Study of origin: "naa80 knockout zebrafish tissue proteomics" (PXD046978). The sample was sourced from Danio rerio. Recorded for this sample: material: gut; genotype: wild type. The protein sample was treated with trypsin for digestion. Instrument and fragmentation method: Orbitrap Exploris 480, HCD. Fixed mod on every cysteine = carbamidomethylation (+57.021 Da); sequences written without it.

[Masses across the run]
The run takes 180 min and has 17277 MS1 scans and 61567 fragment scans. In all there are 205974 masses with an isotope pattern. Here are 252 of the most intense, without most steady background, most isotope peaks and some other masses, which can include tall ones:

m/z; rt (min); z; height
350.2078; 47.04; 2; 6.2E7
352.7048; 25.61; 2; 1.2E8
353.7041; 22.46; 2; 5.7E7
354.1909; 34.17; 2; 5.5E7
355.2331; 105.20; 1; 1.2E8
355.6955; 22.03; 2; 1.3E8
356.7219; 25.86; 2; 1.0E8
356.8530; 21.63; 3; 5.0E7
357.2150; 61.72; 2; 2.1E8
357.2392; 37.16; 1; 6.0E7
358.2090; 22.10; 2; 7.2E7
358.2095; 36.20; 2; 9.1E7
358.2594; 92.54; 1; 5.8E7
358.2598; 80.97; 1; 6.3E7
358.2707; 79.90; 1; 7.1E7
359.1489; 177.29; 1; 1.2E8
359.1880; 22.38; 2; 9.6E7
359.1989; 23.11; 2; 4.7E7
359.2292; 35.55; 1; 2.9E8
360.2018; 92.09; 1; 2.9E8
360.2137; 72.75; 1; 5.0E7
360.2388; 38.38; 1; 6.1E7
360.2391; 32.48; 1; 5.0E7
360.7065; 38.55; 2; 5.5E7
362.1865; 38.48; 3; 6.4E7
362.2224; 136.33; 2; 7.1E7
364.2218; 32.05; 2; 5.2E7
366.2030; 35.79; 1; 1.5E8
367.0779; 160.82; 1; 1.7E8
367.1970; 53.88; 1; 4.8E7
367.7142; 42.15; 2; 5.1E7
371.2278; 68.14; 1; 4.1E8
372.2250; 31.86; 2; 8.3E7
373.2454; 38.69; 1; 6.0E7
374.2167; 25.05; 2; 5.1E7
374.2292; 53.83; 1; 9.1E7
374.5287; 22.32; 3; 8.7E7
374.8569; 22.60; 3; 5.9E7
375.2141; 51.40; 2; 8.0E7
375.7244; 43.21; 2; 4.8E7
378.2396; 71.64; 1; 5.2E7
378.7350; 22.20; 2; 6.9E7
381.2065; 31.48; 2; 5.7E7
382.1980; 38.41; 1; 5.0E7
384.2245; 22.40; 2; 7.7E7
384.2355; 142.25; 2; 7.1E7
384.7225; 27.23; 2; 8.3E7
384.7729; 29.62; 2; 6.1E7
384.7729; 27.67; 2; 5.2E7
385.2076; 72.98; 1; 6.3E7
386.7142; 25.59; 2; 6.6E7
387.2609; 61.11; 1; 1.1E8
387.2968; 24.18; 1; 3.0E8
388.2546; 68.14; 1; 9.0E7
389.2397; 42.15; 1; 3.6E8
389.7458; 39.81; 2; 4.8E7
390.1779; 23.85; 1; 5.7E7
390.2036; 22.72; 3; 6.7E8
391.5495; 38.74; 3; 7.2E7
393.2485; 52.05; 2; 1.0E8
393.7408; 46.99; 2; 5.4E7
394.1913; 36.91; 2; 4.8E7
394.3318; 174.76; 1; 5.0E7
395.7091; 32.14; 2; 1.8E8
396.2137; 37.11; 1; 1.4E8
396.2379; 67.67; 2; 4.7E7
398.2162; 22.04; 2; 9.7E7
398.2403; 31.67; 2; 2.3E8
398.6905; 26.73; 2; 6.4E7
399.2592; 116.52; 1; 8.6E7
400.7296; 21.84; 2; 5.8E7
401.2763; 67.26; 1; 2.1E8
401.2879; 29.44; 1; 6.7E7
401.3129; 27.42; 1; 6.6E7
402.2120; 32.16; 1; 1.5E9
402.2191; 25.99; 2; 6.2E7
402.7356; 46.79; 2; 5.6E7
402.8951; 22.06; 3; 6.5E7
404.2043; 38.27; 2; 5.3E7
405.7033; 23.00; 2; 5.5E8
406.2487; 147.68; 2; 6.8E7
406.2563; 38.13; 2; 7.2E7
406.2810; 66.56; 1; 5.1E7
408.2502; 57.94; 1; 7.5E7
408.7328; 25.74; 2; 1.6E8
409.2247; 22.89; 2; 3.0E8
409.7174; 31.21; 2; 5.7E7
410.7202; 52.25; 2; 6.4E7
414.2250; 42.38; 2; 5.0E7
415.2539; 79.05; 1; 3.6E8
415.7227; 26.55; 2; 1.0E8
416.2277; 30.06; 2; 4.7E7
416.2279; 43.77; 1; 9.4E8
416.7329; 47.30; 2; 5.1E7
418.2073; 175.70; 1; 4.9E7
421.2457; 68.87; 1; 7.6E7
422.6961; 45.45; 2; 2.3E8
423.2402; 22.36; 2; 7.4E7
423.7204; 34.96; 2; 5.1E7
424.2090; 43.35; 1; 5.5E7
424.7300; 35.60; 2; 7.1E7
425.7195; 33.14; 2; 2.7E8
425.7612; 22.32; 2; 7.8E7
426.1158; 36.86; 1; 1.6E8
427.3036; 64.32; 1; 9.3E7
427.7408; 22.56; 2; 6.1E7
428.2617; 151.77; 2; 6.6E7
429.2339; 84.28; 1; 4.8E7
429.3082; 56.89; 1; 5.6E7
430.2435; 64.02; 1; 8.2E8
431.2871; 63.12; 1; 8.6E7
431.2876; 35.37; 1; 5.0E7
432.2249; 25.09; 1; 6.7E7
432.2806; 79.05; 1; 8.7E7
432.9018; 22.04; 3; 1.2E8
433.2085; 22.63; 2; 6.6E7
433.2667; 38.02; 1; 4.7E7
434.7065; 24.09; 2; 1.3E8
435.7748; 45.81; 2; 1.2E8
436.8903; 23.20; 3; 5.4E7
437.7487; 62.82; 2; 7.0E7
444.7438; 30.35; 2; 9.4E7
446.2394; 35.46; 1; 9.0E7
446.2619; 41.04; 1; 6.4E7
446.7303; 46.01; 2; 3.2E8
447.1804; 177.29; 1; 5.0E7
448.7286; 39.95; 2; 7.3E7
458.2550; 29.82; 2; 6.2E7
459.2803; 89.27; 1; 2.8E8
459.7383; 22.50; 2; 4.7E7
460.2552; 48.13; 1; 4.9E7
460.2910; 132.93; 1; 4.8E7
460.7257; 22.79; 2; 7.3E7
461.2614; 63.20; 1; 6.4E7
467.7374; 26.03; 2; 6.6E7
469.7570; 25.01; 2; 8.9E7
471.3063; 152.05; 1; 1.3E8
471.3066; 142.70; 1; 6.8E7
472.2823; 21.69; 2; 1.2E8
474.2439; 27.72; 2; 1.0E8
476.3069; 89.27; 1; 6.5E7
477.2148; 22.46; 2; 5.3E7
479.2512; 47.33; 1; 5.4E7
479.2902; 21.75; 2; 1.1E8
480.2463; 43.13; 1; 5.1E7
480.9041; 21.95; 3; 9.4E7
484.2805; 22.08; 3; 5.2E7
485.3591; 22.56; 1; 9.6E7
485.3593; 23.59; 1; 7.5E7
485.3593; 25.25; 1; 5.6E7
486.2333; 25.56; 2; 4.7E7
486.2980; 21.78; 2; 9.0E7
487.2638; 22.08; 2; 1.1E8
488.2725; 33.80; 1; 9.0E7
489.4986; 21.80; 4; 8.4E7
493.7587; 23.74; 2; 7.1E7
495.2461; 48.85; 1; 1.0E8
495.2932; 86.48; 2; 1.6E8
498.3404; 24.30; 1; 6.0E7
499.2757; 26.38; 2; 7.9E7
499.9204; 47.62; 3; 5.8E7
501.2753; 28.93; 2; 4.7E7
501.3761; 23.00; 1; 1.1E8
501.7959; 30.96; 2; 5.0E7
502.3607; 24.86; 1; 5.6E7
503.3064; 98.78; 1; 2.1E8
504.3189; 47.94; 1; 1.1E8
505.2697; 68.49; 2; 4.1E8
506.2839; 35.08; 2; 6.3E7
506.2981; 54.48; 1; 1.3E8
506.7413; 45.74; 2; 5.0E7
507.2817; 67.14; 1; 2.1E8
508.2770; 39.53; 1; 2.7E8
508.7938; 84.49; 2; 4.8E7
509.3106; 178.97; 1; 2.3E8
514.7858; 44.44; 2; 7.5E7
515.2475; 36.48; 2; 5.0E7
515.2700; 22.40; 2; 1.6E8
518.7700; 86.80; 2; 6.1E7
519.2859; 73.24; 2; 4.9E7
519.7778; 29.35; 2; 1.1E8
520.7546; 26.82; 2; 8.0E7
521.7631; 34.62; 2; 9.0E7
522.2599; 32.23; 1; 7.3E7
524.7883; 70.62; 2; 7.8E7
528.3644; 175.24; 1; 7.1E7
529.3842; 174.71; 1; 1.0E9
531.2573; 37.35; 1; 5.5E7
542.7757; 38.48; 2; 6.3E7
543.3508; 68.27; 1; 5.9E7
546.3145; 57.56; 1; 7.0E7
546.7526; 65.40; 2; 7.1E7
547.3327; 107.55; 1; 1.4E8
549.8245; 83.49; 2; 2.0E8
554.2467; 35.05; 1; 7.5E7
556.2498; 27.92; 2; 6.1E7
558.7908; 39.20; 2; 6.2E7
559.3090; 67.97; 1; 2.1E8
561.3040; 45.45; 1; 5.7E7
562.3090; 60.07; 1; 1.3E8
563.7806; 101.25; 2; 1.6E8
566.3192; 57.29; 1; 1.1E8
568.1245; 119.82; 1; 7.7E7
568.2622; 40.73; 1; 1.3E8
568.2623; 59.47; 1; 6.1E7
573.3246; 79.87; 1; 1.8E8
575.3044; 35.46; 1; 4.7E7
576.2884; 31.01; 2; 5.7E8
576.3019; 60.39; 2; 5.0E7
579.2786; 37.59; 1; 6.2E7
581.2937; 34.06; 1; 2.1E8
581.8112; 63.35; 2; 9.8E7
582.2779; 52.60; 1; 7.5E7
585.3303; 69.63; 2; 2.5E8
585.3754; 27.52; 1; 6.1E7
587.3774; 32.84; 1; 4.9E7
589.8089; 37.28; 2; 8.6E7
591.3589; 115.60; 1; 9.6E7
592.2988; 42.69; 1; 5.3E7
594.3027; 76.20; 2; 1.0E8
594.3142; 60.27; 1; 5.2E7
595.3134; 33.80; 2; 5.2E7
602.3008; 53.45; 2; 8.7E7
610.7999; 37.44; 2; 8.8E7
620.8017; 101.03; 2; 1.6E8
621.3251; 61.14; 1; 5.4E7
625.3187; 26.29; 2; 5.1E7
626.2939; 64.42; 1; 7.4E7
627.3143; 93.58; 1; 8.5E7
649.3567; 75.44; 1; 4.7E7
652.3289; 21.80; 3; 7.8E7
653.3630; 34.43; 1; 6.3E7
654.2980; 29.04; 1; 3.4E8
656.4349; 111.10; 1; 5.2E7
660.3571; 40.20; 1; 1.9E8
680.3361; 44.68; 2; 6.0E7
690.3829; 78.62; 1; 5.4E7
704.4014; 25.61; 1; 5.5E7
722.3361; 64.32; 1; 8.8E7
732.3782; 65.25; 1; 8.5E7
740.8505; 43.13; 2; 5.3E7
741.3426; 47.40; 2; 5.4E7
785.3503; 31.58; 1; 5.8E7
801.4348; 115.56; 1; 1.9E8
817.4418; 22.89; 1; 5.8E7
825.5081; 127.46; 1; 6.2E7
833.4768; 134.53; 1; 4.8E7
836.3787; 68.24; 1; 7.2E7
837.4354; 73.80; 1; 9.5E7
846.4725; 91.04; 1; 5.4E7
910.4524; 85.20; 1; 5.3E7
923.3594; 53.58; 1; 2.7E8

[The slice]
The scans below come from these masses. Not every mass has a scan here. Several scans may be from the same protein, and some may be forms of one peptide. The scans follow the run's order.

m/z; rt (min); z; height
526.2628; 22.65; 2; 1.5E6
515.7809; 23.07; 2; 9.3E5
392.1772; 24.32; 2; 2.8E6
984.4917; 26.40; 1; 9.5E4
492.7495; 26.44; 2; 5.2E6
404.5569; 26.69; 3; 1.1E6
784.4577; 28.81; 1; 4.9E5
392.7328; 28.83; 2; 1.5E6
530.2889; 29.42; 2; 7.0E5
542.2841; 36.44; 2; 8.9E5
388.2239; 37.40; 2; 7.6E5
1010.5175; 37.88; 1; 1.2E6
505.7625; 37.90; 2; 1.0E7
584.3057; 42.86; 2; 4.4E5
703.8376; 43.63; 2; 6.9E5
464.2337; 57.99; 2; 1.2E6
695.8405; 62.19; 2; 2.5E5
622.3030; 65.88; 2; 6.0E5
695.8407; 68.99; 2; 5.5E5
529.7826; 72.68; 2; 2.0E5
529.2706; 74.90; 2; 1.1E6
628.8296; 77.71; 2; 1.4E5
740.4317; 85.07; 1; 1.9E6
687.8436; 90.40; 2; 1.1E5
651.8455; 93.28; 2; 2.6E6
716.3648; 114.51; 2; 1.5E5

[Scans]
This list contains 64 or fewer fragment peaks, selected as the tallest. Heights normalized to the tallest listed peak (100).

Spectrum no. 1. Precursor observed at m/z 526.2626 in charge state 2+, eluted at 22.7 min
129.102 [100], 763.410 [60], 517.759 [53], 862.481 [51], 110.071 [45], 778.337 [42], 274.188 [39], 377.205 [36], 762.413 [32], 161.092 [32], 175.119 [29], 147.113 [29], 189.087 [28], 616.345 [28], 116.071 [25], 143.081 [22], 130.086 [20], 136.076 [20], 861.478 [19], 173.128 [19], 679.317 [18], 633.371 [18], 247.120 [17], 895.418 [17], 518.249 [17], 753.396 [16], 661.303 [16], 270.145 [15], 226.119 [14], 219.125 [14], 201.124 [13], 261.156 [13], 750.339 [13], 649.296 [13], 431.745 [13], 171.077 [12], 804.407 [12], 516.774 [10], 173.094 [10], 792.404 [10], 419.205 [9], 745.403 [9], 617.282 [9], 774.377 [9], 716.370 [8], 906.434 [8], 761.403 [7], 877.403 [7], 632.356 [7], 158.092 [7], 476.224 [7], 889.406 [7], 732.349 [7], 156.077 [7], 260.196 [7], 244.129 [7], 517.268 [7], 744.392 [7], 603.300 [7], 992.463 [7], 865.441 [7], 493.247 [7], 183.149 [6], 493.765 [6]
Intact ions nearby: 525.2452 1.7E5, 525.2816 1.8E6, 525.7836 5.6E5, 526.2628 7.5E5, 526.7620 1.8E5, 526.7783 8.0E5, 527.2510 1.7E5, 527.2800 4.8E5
Proposed sequence: RYEAEEVR
ID confidence: near certain
From: Trans-1,2-dihydrobenzene-1,2-diol dehydrogenase (dhdh.1, Q7T379)
Peak labels: 778.337 (b6), 274.188 (y2), 175.119 (y1), 136.076 (imm Y), 895.418 (y7), 750.339 (a6), 649.296 (b5), 877.403 (b7), 158.092 (y1-NH3), 732.349 (y6)

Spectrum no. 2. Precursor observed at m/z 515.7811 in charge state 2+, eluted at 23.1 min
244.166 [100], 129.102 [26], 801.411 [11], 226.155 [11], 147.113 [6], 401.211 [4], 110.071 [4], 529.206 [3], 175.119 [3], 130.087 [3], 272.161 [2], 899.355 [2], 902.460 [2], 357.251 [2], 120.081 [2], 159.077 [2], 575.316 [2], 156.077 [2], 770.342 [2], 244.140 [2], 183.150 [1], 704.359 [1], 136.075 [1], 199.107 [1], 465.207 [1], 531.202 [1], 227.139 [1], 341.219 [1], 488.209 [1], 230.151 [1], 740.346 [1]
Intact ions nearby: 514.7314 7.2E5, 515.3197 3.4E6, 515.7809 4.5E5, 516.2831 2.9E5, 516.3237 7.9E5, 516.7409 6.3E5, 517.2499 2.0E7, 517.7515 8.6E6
Proposed sequence: KTPEAEISR
ID confidence: very likely
From: UTP--glucose-1-phosphate uridylyltransferase (ugp2a, A0A8M2B230)
Peak labels: 801.411 (y7), 401.211 (y7(2+)), 175.119 (y1), 902.460 (y8), 575.316 (y5), 244.140 (y2-H2O), 704.359 (y6), 230.151 (b2)

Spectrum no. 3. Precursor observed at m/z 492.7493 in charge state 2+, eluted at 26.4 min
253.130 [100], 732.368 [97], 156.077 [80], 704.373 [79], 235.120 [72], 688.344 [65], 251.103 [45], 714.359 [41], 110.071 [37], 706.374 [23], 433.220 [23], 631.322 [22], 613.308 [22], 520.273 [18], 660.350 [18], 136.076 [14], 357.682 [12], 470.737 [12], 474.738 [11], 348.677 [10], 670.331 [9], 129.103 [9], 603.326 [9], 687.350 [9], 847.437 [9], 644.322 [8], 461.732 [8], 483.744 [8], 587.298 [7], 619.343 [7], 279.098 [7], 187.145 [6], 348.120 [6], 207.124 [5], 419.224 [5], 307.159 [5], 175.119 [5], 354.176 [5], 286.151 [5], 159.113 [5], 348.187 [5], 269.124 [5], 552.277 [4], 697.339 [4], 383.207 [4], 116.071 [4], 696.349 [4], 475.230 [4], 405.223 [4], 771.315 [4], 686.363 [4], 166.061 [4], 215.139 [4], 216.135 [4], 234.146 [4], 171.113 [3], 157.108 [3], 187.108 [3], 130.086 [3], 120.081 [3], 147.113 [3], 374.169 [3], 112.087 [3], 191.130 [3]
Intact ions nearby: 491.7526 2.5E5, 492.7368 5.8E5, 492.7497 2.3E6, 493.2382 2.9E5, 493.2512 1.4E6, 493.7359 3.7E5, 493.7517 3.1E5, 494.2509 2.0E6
Proposed sequence: REFPTTPH
ID confidence: near certain
From: UTP--glucose-1-phosphate uridylyltransferase (ugp2a, A0A8M2B230)
Peak labels: 253.130 (y2), 732.368 (b6), 156.077 (y1), 704.373 (a6), 235.120 (y2-H2O), 714.359 (b6-H2O), 110.071 (imm H), 433.220 (b3), 631.322 (b5), 613.308 (b5-H2O), 357.682 (b6-H2O(2+)), 603.326 (a5), 483.744 (prec-H2O(2+)), 307.159 (b5-H2O(2+)), 354.176 (y3), 286.151 (b2), 269.124 (b2-NH3), 552.277 (y5), 405.223 (a3), 120.081 (imm F), 374.169 (int. EFP), 112.087 (imm R-NH3)

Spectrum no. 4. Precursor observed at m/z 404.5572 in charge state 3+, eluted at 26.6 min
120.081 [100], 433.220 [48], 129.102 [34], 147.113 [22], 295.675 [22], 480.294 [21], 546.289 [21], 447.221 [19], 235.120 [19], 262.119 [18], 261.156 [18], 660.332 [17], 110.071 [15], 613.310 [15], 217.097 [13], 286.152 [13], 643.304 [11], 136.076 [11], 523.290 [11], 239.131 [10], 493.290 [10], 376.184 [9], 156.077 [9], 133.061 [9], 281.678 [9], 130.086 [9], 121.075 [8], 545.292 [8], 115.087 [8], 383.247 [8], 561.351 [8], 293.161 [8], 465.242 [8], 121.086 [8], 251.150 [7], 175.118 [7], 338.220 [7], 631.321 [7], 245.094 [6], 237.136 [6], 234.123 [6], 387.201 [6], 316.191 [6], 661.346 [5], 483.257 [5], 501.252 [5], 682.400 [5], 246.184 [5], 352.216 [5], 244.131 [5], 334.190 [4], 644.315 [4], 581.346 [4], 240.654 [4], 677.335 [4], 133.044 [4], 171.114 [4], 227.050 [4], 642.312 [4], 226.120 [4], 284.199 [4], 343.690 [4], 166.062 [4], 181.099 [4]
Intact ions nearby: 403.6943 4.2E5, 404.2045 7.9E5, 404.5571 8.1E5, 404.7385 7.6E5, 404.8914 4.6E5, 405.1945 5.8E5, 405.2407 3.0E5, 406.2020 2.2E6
Relative to scan 3, this peptide measures about 227.17 Da heavier. Shared peaks include scan 3's b2, b3 and b5. Moved by the same mass: that scan's y1 to 383.247 (y3 here), y2 to 480.294 (y4 here), y3 to 581.346 (y5 here).
Proposed sequence: REFPTTPHVK
ID confidence: near certain
From: UTP--glucose-1-phosphate uridylyltransferase (ugp2a, A0A8M2B230)
Peak labels: 120.081 (imm F), 433.220 (b3), 129.102 (y1-H2O), 147.113 (y1), 480.294 (y4), 110.071 (imm H), 613.310 (b5-H2O), 286.152 (b2), 130.086 (y1-NH3), 383.247 (y3), 121.086 (imm F 13C), 631.321 (b5), 682.400 (y6), 246.184 (y2), 334.190 (int. PHV), 581.346 (y5), 240.654 (y4(2+))

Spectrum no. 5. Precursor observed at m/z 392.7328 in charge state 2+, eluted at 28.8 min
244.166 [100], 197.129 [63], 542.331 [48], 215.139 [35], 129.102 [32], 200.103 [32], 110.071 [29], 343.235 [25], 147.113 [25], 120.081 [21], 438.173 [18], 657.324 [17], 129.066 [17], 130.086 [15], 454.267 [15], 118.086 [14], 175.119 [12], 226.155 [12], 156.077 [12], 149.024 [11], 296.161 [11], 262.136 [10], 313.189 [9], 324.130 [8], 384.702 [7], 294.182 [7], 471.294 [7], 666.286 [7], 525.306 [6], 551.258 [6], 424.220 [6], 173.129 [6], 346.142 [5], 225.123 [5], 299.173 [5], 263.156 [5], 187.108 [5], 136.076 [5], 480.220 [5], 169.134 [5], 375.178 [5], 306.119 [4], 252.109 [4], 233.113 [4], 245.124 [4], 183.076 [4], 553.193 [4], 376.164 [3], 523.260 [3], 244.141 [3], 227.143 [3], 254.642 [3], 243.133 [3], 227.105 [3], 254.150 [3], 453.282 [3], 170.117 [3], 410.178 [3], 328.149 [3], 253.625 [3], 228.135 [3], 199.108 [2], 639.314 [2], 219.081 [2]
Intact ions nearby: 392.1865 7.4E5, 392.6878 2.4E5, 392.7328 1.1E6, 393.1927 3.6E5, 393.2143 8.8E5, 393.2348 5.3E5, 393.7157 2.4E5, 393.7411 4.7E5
Proposed sequence: EIAQVPK
ID confidence: near certain
From: UTP--glucose-1-phosphate uridylyltransferase (ugp2a, A0A8M2B230)
Peak labels: 244.166 (y2), 197.129 (int. VP), 542.331 (y5), 215.139 (a2), 129.102 (y1-H2O), 200.103 (int. AQ), 343.235 (y3), 147.113 (y1), 130.086 (y1-NH3), 454.267 (y4-NH3), 226.155 (y2-H2O), 296.161 (b3-H2O), 313.189 (int. IAQ), 471.294 (y4), 525.306 (y5-NH3), 424.220 (b4-H2O), 225.123 (b2-H2O), 299.173 (int. AQV), 263.156 (y5-NH3(2+)), 169.134 (int. VP-CO), 243.133 (b2), 453.282 (y4-H2O), 228.135 (int. QV)

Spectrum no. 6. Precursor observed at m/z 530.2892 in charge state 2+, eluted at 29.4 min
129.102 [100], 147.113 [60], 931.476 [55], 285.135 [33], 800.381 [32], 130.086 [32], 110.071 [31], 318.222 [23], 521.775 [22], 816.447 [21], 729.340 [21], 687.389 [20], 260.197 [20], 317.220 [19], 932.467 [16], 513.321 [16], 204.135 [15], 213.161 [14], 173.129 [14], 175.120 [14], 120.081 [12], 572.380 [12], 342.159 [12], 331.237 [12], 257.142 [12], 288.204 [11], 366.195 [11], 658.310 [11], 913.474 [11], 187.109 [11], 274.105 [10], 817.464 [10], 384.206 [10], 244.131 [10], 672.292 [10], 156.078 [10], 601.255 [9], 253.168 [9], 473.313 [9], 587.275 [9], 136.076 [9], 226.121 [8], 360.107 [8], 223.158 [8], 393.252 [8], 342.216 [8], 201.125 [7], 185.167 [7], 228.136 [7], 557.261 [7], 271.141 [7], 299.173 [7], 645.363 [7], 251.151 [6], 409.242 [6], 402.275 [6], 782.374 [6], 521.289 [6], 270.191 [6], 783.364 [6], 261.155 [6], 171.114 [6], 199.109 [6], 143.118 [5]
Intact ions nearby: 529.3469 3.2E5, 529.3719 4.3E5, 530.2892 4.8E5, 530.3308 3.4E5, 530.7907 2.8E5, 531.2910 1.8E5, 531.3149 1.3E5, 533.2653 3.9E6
Proposed sequence: KDEDVAAALK
ID confidence: near certain
From: Parvalbumin-2 (pvalb2, Q9I8V0)
Peak labels: 129.102 (y1-H2O), 147.113 (y1), 931.476 (y9), 285.135 (b5-H2O(2+)), 800.381 (b8), 130.086 (y1-NH3), 521.775 (prec-NH3(2+)), 816.447 (y8), 729.340 (b7), 260.197 (y2), 572.380 (y6), 331.237 (y3), 658.310 (b6), 913.474 (b9), 244.131 (b2), 473.313 (y5), 587.275 (b5), 226.121 (b2-H2O), 360.107 (int. DED), 402.275 (y4), 782.374 (b8-H2O), 521.289 (prec-H2O(2+)), 783.364 (b8-NH3), 171.114 (int. VA), 143.118 (int. VA-CO)

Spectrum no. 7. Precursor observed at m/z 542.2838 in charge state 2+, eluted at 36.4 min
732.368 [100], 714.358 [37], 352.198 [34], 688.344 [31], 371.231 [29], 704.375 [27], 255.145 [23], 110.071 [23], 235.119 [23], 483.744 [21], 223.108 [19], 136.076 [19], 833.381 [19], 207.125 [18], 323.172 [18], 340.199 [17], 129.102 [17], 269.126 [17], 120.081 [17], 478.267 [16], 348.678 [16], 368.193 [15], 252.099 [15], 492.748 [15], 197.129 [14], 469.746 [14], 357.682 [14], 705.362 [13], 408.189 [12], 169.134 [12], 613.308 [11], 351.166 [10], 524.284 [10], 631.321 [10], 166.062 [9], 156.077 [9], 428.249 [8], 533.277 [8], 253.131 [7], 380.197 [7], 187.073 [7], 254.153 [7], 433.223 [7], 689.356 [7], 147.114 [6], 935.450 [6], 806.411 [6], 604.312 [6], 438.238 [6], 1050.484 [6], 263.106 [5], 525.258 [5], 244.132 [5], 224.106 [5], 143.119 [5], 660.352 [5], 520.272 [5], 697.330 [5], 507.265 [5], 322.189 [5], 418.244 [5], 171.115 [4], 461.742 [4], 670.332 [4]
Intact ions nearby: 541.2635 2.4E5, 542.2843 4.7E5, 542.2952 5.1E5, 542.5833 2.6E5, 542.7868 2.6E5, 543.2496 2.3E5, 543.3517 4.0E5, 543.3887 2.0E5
Relative to scan 3, the neutral mass is about 99.07 Da heavier. The peaks in common include that scan's b3, b5 and b6. Shifted by that mass: that scan's y1 to 255.145 (y2 here), y2 to 352.198 (y3 here).
Proposed sequence: REFPTTPHV
ID confidence: near certain
From: UTP--glucose-1-phosphate uridylyltransferase (ugp2a, A0A8M2B230)
Peak labels: 732.368 (b6), 714.358 (b6-H2O), 352.198 (y3), 704.375 (a6), 255.145 (y2), 110.071 (imm H), 483.744 (b8(2+)), 269.126 (b2-NH3), 120.081 (imm F), 357.682 (b6-H2O(2+)), 613.308 (b5-H2O), 631.321 (b5), 533.277 (prec-H2O(2+)), 433.223 (b3)

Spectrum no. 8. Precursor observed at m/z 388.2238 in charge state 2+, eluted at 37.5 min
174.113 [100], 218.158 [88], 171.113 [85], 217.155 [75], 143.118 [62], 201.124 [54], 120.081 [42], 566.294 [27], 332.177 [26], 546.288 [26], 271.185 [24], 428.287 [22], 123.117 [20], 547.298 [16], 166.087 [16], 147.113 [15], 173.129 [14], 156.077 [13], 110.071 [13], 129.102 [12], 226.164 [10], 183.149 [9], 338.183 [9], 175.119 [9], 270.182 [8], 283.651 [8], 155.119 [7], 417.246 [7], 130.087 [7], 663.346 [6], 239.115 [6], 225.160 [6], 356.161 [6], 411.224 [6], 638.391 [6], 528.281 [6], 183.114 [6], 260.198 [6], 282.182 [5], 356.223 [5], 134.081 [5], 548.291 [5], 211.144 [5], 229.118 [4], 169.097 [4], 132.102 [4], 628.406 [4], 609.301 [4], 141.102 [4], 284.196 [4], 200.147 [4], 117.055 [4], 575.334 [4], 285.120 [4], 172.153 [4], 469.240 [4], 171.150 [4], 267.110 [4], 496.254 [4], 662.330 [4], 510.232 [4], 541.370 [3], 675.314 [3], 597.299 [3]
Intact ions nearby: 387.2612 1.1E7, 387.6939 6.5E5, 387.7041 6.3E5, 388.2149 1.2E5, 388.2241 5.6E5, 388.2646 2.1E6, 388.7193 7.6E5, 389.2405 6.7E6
Proposed sequence: M(ox)SLPAIK
ID confidence: likely
From: UTP--glucose-1-phosphate uridylyltransferase (ugp2a, A0A8M2B230), if the peptide is right
Peak labels: 271.185 (y5(2+)), 428.287 (y4), 147.113 (y1), 129.102 (y1-H2O), 130.087 (y1-NH3), 260.198 (y2), 356.223 (prec-CH4SO(2+)), 628.406 (y6), 541.370 (y5)

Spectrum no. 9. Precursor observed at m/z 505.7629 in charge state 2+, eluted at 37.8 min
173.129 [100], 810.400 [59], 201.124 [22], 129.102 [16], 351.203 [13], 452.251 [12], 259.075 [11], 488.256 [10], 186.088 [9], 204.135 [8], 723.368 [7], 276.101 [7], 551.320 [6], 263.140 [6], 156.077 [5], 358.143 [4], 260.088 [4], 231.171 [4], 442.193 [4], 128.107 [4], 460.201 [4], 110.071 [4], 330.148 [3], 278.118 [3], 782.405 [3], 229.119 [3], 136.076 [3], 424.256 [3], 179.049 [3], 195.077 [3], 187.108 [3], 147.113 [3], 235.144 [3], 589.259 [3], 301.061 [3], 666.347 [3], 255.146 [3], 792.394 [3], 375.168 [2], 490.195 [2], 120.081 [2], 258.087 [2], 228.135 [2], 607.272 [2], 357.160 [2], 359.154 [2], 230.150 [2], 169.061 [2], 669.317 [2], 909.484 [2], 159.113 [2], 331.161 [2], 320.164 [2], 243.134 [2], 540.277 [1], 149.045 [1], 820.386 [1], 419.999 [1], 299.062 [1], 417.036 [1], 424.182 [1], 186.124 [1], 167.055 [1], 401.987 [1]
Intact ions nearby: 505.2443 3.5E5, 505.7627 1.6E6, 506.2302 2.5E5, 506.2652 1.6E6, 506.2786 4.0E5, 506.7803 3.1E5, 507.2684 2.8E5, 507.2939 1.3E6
Proposed sequence: TVSGDVTFGK
ID confidence: near certain
From: UTP--glucose-1-phosphate uridylyltransferase (ugp2a, A0A8M2B230)
Peak labels: 173.129 (a2), 810.400 (y8), 201.124 (b2), 129.102 (y1-H2O), 351.203 (y3), 452.251 (y4), 204.135 (y2), 723.368 (y7), 551.320 (y5), 260.088 (int. SGD), 442.193 (b5-H2O), 460.201 (b5), 187.108 (y2-NH3), 147.113 (y1), 666.347 (y6), 792.394 (y8-H2O), 120.081 (imm F), 359.154 (int. VSGD), 186.124 (y2-H2O)

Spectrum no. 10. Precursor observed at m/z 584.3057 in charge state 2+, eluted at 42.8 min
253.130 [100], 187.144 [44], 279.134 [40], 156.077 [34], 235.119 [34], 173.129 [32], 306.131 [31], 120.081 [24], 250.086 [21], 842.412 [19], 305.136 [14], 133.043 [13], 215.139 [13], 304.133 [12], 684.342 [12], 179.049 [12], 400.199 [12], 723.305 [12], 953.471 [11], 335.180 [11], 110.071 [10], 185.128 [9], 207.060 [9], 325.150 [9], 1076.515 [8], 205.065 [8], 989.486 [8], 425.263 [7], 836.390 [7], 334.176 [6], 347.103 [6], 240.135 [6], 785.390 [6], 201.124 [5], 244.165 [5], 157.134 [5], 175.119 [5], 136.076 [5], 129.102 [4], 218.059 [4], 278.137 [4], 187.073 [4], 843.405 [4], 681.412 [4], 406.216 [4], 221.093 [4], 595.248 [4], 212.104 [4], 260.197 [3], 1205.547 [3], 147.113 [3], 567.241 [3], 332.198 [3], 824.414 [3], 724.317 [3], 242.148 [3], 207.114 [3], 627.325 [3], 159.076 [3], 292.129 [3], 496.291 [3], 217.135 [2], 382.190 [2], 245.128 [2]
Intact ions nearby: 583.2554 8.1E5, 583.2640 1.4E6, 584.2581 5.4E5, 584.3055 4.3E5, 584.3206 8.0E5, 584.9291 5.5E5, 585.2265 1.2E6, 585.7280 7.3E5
Proposed sequence: no confident match

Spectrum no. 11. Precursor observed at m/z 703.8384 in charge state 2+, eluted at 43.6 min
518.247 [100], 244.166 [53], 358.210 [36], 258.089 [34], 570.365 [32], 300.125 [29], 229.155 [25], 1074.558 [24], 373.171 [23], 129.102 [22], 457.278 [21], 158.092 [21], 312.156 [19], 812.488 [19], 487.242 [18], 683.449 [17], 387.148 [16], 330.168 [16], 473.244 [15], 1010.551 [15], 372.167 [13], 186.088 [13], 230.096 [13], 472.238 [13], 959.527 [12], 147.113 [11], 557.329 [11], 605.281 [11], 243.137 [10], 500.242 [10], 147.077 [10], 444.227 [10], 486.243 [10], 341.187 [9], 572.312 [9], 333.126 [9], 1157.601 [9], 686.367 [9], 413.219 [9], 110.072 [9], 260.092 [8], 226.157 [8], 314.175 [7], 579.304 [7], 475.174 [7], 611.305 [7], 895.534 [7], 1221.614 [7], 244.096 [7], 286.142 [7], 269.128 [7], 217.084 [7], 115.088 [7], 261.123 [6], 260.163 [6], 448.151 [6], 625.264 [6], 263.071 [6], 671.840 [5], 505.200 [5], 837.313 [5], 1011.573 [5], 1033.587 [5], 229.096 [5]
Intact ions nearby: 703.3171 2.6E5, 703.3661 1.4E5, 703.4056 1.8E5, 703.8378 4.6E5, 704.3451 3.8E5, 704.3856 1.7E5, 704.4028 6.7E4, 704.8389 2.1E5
Proposed sequence: NAM(ox)DM(ox)EIIVNPK
ID confidence: near certain
From: UTP--glucose-1-phosphate uridylyltransferase (ugp2a, A0A8M2B230)
Peak labels: 244.166 (y2), 358.210 (y3), 570.365 (y5), 1074.558 (y9), 129.102 (y1-H2O), 457.278 (y4), 158.092 (a2), 812.488 (y7), 683.449 (y6), 1010.551 (y9-CH4SO), 186.088 (b2), 959.527 (y8), 147.113 (y1), 341.187 (y3-NH3), 333.126 (b3), 226.157 (y2-H2O), 611.305 (y10(2+)), 269.128 (b3-CH4SO), 448.151 (b4), 671.840 (prec-CH4SO(2+)), 505.200 (int. DM(ox)EI), 837.313 (b7)

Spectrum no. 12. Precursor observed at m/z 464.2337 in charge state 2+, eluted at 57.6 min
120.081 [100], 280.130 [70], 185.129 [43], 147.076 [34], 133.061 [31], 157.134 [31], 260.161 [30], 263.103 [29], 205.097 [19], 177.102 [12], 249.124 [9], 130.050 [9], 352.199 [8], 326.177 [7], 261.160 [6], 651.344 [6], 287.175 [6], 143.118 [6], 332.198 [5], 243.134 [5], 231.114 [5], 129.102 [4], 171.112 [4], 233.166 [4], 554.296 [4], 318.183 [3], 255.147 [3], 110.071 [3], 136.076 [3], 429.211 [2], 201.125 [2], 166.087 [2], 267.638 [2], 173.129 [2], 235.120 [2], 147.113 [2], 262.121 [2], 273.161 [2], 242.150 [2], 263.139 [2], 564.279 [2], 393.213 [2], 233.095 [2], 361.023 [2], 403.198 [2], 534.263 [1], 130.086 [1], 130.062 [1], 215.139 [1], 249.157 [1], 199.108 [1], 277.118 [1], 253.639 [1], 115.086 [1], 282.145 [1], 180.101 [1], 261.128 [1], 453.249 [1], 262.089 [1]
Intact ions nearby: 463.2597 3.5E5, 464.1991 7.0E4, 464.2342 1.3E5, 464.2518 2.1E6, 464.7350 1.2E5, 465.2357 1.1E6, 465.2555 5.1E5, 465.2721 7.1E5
Against scan 7, the neutral mass is about 156.10 Da lighter. Shared peaks include that scan's y2 and y3. Moved by the same mass: scan 7's b3 to 277.118 (b2 here).
Proposed sequence: EFPTTPHV
ID confidence: likely
From: UTP--glucose-1-phosphate uridylyltransferase (ugp2a, A0A8M2B230), if the peptide is right
Peak labels: 120.081 (imm F), 249.124 (a2), 352.199 (y3), 326.177 (y6(2+)), 651.344 (y6), 554.296 (y5), 255.147 (y2), 110.071 (imm H), 277.118 (b2), 453.249 (y4)

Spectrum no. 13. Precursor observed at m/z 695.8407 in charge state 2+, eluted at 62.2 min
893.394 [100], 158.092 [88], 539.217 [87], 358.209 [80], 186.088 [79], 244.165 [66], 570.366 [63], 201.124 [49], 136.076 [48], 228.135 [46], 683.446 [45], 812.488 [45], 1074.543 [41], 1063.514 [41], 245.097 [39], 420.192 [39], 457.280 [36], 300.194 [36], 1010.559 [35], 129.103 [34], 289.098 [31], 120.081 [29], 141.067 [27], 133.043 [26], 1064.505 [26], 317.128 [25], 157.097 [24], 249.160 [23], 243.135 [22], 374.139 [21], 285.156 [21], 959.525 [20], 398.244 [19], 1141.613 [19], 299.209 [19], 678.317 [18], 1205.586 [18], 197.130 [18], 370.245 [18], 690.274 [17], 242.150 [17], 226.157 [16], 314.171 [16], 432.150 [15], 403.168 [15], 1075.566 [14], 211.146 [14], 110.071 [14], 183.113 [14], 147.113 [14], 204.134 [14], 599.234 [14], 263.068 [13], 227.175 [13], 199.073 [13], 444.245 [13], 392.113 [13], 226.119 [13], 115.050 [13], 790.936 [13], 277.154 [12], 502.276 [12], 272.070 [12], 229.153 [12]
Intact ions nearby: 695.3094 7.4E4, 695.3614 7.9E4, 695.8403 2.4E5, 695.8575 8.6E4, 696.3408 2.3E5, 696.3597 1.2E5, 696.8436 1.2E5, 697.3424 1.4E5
Relative to scan 11, this peptide measures about 16.00 Da lighter. The peaks in common include that scan's y2, y3, y4, y5, y6, y7, y8 and y9. Shifted by that mass: scan 11's b3 to 317.128, b4 to 432.150.
Proposed sequence: NAMDM(ox)EIIVNPK
ID confidence: near certain
From: UTP--glucose-1-phosphate uridylyltransferase (ugp2a, A0A8M2B230)
Peak labels: 158.092 (a2), 358.209 (y3), 186.088 (b2), 244.165 (y2), 570.366 (y5), 683.446 (y6), 812.488 (y7), 1074.543 (y9), 457.280 (y4), 1010.559 (y9-CH4SO), 129.103 (y1-H2O), 317.128 (b3), 959.525 (y8), 1205.586 (y10), 226.157 (y2-H2O), 432.150 (b4), 147.113 (y1), 392.113 (int. DM(ox)E)

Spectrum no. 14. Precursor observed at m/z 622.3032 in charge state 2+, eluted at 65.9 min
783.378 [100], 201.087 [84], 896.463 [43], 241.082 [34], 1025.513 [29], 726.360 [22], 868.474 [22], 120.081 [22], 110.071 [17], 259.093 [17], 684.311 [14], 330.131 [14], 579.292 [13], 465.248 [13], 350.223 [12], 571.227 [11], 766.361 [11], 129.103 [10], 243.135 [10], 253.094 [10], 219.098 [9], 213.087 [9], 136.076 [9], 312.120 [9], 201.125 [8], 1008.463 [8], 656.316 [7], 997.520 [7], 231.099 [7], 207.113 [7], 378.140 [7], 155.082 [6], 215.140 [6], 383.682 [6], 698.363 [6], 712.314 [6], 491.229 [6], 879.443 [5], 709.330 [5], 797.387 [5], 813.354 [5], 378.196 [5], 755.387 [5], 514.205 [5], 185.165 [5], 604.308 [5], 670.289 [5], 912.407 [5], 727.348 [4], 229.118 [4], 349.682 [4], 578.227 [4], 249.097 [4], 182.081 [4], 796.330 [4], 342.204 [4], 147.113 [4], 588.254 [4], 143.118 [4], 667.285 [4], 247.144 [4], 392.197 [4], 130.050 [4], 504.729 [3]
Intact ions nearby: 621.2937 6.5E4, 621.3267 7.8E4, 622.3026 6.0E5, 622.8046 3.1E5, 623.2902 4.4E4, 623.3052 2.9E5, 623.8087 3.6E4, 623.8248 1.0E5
Proposed sequence: VIHDNFGIEEA
ID confidence: near certain
From: Glyceraldehyde-3-phosphate dehydrogenase 2 (gapdh-2, Q5MJ86)
Peak labels: 783.378 (b7), 201.087 (y2-H2O), 896.463 (b8), 241.082 (int. EE-H2O), 1025.513 (b9), 726.360 (b6), 868.474 (a8), 120.081 (imm F), 110.071 (imm H), 259.093 (int. EE), 330.131 (y3-H2O), 579.292 (b5), 465.248 (b4), 350.223 (b3), 766.361 (b7-NH3), 243.135 (int. IE), 253.094 (int. HD), 219.098 (y2), 997.520 (a9), 231.099 (int. EE-CO), 215.140 (int. IE-CO), 383.682 (b7-NH3(2+)), 698.363 (a6), 879.443 (b8-NH3), 709.330 (b6-NH3), 755.387 (a7), 514.205 (int. HDNF), 185.165 (a2), 392.197 (b7(2+))

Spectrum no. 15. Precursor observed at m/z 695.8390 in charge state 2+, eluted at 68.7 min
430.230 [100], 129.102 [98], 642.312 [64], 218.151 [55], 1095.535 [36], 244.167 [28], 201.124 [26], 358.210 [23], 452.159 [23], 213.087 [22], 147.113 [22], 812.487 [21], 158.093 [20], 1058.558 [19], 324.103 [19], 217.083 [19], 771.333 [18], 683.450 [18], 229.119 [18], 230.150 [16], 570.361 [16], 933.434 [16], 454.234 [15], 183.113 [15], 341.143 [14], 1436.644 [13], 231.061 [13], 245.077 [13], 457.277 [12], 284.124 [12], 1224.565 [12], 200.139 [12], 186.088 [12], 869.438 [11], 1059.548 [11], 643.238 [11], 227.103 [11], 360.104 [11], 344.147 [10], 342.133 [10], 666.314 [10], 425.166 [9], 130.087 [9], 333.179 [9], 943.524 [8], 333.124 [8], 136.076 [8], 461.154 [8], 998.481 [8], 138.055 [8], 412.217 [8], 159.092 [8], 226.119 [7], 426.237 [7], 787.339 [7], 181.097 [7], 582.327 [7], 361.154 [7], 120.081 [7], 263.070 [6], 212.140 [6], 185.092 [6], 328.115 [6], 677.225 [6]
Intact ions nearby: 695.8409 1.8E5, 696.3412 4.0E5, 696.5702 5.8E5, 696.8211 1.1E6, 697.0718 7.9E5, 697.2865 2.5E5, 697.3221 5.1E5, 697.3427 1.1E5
The same precursor as scan 13, but 6 min later. A modification may sit on another residue here, which would move the fragments between the two sites. Recurring here: that scan's b2, y1, y2, y3, y4, y5, y6 and y7.
Proposed sequence: NAM(ox)DMEIIVNPK
ID confidence: near certain
From: UTP--glucose-1-phosphate uridylyltransferase (ugp2a, A0A8M2B230)
Peak labels: 129.102 (y1-H2O), 244.167 (y2), 358.210 (y3), 147.113 (y1), 812.487 (y7), 158.093 (a2), 1058.558 (y9), 683.450 (y6), 570.361 (y5), 457.277 (y4), 186.088 (b2), 130.087 (y1-NH3), 943.524 (y8), 333.124 (b3)
Likely co-fragmented peptide: IDDETDTKPEDWDKPENIPDPDAK, charge 4, m/z 696.57; its peaks: 218.151 (y2), 229.119 (b2), 333.179 (y3), 344.147 (b3), 430.230 (y4), 642.312 (y6), 869.438 (y8), 998.481 (y9), 1095.535 (y10)

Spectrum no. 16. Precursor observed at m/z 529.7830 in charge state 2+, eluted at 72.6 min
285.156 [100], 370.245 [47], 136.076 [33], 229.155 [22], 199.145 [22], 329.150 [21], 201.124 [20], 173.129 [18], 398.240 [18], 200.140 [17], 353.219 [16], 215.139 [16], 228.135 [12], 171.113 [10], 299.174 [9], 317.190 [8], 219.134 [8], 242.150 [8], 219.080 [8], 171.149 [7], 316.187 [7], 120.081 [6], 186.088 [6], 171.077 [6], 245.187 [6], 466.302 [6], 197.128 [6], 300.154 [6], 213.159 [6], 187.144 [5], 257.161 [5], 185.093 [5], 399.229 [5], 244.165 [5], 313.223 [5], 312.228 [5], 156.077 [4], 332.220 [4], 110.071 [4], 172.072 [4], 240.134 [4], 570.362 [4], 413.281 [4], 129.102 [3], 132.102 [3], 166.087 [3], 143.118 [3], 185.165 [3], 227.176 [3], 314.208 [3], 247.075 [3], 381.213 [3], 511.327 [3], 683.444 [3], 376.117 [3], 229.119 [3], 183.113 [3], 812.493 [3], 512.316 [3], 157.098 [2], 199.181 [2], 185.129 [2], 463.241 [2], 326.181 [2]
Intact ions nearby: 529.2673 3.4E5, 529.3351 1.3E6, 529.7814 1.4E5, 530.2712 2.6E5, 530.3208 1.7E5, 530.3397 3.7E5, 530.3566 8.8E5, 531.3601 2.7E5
Proposed sequence: DMEIIVNPK
ID confidence: toss-up
From: UTP--glucose-1-phosphate uridylyltransferase (ugp2a, A0A8M2B230), if the peptide is right
Peak labels: 219.080 (a2), 244.165 (y2), 570.362 (y5), 129.102 (y1-H2O), 247.075 (b2), 683.444 (y6), 376.117 (b3), 812.493 (y7)

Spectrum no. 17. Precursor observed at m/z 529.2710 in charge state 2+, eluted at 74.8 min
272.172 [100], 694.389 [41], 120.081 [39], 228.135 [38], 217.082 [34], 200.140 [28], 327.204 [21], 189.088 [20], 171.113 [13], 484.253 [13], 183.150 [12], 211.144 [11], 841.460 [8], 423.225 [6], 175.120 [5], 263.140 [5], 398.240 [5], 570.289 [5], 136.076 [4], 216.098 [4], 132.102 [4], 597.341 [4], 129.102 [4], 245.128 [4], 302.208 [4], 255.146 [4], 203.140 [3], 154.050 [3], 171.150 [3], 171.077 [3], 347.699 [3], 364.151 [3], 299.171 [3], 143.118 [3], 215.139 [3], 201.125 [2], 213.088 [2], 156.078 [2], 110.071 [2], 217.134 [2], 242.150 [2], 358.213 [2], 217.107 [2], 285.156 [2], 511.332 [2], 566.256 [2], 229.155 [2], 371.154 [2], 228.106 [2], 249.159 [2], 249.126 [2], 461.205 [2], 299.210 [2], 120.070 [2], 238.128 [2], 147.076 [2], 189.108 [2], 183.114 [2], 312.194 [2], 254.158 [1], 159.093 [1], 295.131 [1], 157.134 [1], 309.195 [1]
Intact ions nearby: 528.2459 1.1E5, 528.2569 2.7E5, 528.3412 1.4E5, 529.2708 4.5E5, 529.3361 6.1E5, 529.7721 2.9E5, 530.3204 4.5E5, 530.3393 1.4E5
Proposed sequence: SEFPLPDPR
ID confidence: near certain
From: Trans-1,2-dihydrobenzene-1,2-diol dehydrogenase (dhdh.1, Q7T379)
Peak labels: 272.172 (y2), 694.389 (y6), 120.081 (imm F), 217.082 (b2), 189.088 (a2), 484.253 (y4), 183.150 (int. PL-CO), 211.144 (int. PL), 841.460 (y7), 423.225 (int. PLPD), 175.120 (y1), 597.341 (y5), 245.128 (int. FP), 255.146 (y2-NH3), 347.699 (y6(2+)), 364.151 (b3), 299.171 (y5(2+)), 213.088 (int. PD), 217.134 (int. FP-CO), 358.213 (int. FPL), 461.205 (b4)

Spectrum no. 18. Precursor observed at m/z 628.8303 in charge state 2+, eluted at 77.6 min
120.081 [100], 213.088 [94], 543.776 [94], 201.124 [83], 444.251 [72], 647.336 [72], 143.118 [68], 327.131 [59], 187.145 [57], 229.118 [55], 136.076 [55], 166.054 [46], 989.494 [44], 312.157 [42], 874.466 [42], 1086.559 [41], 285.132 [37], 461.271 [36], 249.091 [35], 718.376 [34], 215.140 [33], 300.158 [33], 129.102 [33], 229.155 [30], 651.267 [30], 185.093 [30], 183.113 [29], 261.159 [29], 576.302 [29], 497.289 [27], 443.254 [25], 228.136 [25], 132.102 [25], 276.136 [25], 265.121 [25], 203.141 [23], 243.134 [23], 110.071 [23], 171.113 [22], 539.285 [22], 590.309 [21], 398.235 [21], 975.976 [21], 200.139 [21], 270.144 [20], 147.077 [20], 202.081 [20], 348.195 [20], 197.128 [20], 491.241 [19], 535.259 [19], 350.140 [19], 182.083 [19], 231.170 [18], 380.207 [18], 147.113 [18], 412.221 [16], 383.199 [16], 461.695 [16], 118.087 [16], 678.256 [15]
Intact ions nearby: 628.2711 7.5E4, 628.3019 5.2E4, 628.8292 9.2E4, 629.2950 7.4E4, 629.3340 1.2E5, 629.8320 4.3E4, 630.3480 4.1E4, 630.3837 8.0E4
Proposed sequence: GLPDNIADSLNK
ID confidence: near certain
From: a variant or close relative of UTP--glucose-1-phosphate uridylyltransferase (ugp2a, A0A8M2B230)
Peak labels: 543.776 (y10(2+)), 444.251 (y4-NH3), 647.336 (y6), 143.118 (a2), 327.131 (int. PDN), 989.494 (y9), 874.466 (y8), 1086.559 (y10), 461.271 (y4), 300.158 (int. IAD), 129.102 (y1-H2O), 261.159 (y2), 576.302 (y5), 171.113 (b2), 535.259 (y10-NH3(2+)), 147.113 (y1), 383.199 (b4)

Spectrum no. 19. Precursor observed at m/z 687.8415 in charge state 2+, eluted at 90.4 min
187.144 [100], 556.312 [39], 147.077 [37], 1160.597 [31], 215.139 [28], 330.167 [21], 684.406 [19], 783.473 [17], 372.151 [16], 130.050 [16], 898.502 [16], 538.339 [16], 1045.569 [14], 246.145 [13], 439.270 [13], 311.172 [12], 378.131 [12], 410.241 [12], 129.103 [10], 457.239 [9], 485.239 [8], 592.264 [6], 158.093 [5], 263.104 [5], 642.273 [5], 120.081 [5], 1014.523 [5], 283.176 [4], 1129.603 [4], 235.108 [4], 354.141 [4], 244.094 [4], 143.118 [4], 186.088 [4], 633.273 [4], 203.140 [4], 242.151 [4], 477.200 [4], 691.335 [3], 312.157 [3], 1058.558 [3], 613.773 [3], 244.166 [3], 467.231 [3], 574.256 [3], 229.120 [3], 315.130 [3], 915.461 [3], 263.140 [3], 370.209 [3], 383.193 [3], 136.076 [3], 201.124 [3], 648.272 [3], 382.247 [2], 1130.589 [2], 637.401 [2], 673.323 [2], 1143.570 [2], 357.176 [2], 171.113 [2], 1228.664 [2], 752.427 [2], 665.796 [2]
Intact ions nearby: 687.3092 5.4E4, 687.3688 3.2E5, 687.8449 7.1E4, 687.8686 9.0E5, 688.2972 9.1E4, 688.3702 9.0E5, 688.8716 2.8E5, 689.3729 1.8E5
Against scan 15, the neutral mass is about 16.00 Da lighter. The peaks in common include that scan's b2, y2 and y9.
Proposed sequence: NAMDMEIIVNPK
ID confidence: very likely
From: UTP--glucose-1-phosphate uridylyltransferase (ugp2a, A0A8M2B230)
Peak labels: 129.103 (y1-H2O), 158.093 (a2), 186.088 (b2), 1058.558 (y9), 244.166 (y2)

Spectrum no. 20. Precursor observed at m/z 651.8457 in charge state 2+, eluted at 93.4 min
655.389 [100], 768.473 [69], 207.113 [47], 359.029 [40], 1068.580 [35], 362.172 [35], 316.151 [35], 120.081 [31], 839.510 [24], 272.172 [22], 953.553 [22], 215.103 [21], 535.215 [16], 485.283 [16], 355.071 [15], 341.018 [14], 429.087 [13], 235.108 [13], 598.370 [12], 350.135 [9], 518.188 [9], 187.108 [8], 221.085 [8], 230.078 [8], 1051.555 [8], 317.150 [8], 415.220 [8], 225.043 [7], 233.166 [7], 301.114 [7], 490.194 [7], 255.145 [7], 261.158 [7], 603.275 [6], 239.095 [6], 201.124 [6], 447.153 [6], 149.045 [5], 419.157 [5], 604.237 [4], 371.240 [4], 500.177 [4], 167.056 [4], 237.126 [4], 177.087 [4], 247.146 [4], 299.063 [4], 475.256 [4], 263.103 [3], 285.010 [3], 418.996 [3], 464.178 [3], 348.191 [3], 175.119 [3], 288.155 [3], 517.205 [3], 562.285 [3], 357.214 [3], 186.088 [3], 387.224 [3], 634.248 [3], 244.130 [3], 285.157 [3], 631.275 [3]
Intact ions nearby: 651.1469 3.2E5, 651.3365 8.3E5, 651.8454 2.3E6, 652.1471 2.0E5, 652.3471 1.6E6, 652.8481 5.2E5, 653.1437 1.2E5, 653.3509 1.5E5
Proposed sequence: SFDNALGINVPR
ID confidence: near certain
From: UTP--glucose-1-phosphate uridylyltransferase (ugp2a, A0A8M2B230)
Peak labels: 655.389 (y6), 768.473 (y7), 207.113 (a2), 1068.580 (y10), 120.081 (imm F), 839.510 (y8), 272.172 (y2), 953.553 (y9), 535.215 (b5), 485.283 (y4), 235.108 (b2), 598.370 (y5), 350.135 (b3), 518.188 (b5-NH3), 230.078 (int. DN), 1051.555 (y10-NH3), 301.114 (int. DNA), 255.145 (y2-NH3), 447.153 (b4-NH3), 371.240 (y3), 263.103 (int. FD), 464.178 (b4), 175.119 (y1), 517.205 (b5-H2O), 186.088 (int. NA), 285.157 (int. GIN), 631.275 (b6-NH3)

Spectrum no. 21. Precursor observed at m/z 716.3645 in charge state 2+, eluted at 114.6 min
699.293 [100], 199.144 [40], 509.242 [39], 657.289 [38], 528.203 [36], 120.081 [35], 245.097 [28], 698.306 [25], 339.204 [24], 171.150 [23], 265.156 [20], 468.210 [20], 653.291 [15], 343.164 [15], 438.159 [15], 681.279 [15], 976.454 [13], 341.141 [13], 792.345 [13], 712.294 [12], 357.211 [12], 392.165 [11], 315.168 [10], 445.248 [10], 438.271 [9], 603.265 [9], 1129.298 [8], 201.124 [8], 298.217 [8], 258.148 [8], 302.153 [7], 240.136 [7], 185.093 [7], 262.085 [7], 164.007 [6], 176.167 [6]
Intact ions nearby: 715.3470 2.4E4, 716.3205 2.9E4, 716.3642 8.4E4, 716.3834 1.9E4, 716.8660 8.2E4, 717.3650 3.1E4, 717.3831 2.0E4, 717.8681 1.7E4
Proposed sequence: VVVSAPSPDAPM(ox)FV
ID confidence: very likely
From: Glyceraldehyde-3-phosphate dehydrogenase 2 (gapdh-2, Q5MJ86)
Peak labels: 199.144 (b2), 509.242 (y4), 120.081 (imm F), 171.150 (a2), 265.156 (y2), 468.210 (int. PSPDA), 343.164 (int. SAPS), 976.454 (y9), 792.345 (y7), 357.211 (int. VVSA), 392.165 (int. PM(ox)F), 445.248 (y4-CH4SO), 438.271 (b5-H2O), 298.217 (b3), 258.148 (int. VSA), 240.136 (int. VSA-H2O)

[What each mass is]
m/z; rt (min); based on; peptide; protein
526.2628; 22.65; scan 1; RYEAEEVR; dhdh.1
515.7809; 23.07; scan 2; KTPEAEISR; ugp2a
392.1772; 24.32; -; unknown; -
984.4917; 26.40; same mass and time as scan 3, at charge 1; REFPTTPH; ugp2a
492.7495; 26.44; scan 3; REFPTTPH; ugp2a
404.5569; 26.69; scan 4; REFPTTPHVK; ugp2a
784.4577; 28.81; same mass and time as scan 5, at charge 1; EIAQVPK; ugp2a
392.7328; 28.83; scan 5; EIAQVPK; ugp2a
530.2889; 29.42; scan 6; KDEDVAAALK; pvalb2
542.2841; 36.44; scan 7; REFPTTPHV; ugp2a
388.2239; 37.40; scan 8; M(ox)SLPAIK (uncertain); ugp2a, if the peptide is right
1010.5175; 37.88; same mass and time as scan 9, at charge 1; TVSGDVTFGK; ugp2a
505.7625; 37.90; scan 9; TVSGDVTFGK; ugp2a
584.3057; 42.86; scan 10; unknown; -
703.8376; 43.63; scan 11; NAM(ox)DM(ox)EIIVNPK; ugp2a
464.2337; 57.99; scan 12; EFPTTPHV (uncertain); ugp2a, if the peptide is right
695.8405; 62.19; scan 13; NAMDM(ox)EIIVNPK; ugp2a
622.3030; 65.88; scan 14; VIHDNFGIEEA; gapdh-2
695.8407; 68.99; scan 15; NAM(ox)DMEIIVNPK; ugp2a
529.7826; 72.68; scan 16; DMEIIVNPK (only a guess); ugp2a, if the peptide is right
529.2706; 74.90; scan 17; SEFPLPDPR; dhdh.1
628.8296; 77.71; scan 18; GLPDNIADSLNK; a variant or close relative of ugp2a
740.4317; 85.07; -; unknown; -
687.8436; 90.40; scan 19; NAMDMEIIVNPK; ugp2a
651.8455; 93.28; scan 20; SFDNALGINVPR; ugp2a
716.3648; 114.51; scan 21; VVVSAPSPDAPM(ox)FV; gapdh-2

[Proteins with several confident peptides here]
- Scans 1 and 17: 2 peptides of Trans-1,2-dihydrobenzene-1,2-diol dehydrogenase (dhdh.1, Q7T379). These scans cover residues 266-274 and 286-293 of its 334 residues.
- Scans 2, 3, 4, 5, 7, 9, 11, 13, 15, 18, 19 and 20: 9 peptides of UTP--glucose-1-phosphate uridylyltransferase (ugp2a, A0A8M2B230) or of its close relatives. Scans 8, 12 and 16 may belong here too.
- Scans 14 and 21: 2 peptides of Glyceraldehyde-3-phosphate dehydrogenase 2 (gapdh-2, Q5MJ86). These scans cover residues 118-131 and 163-173 of its 335 residues.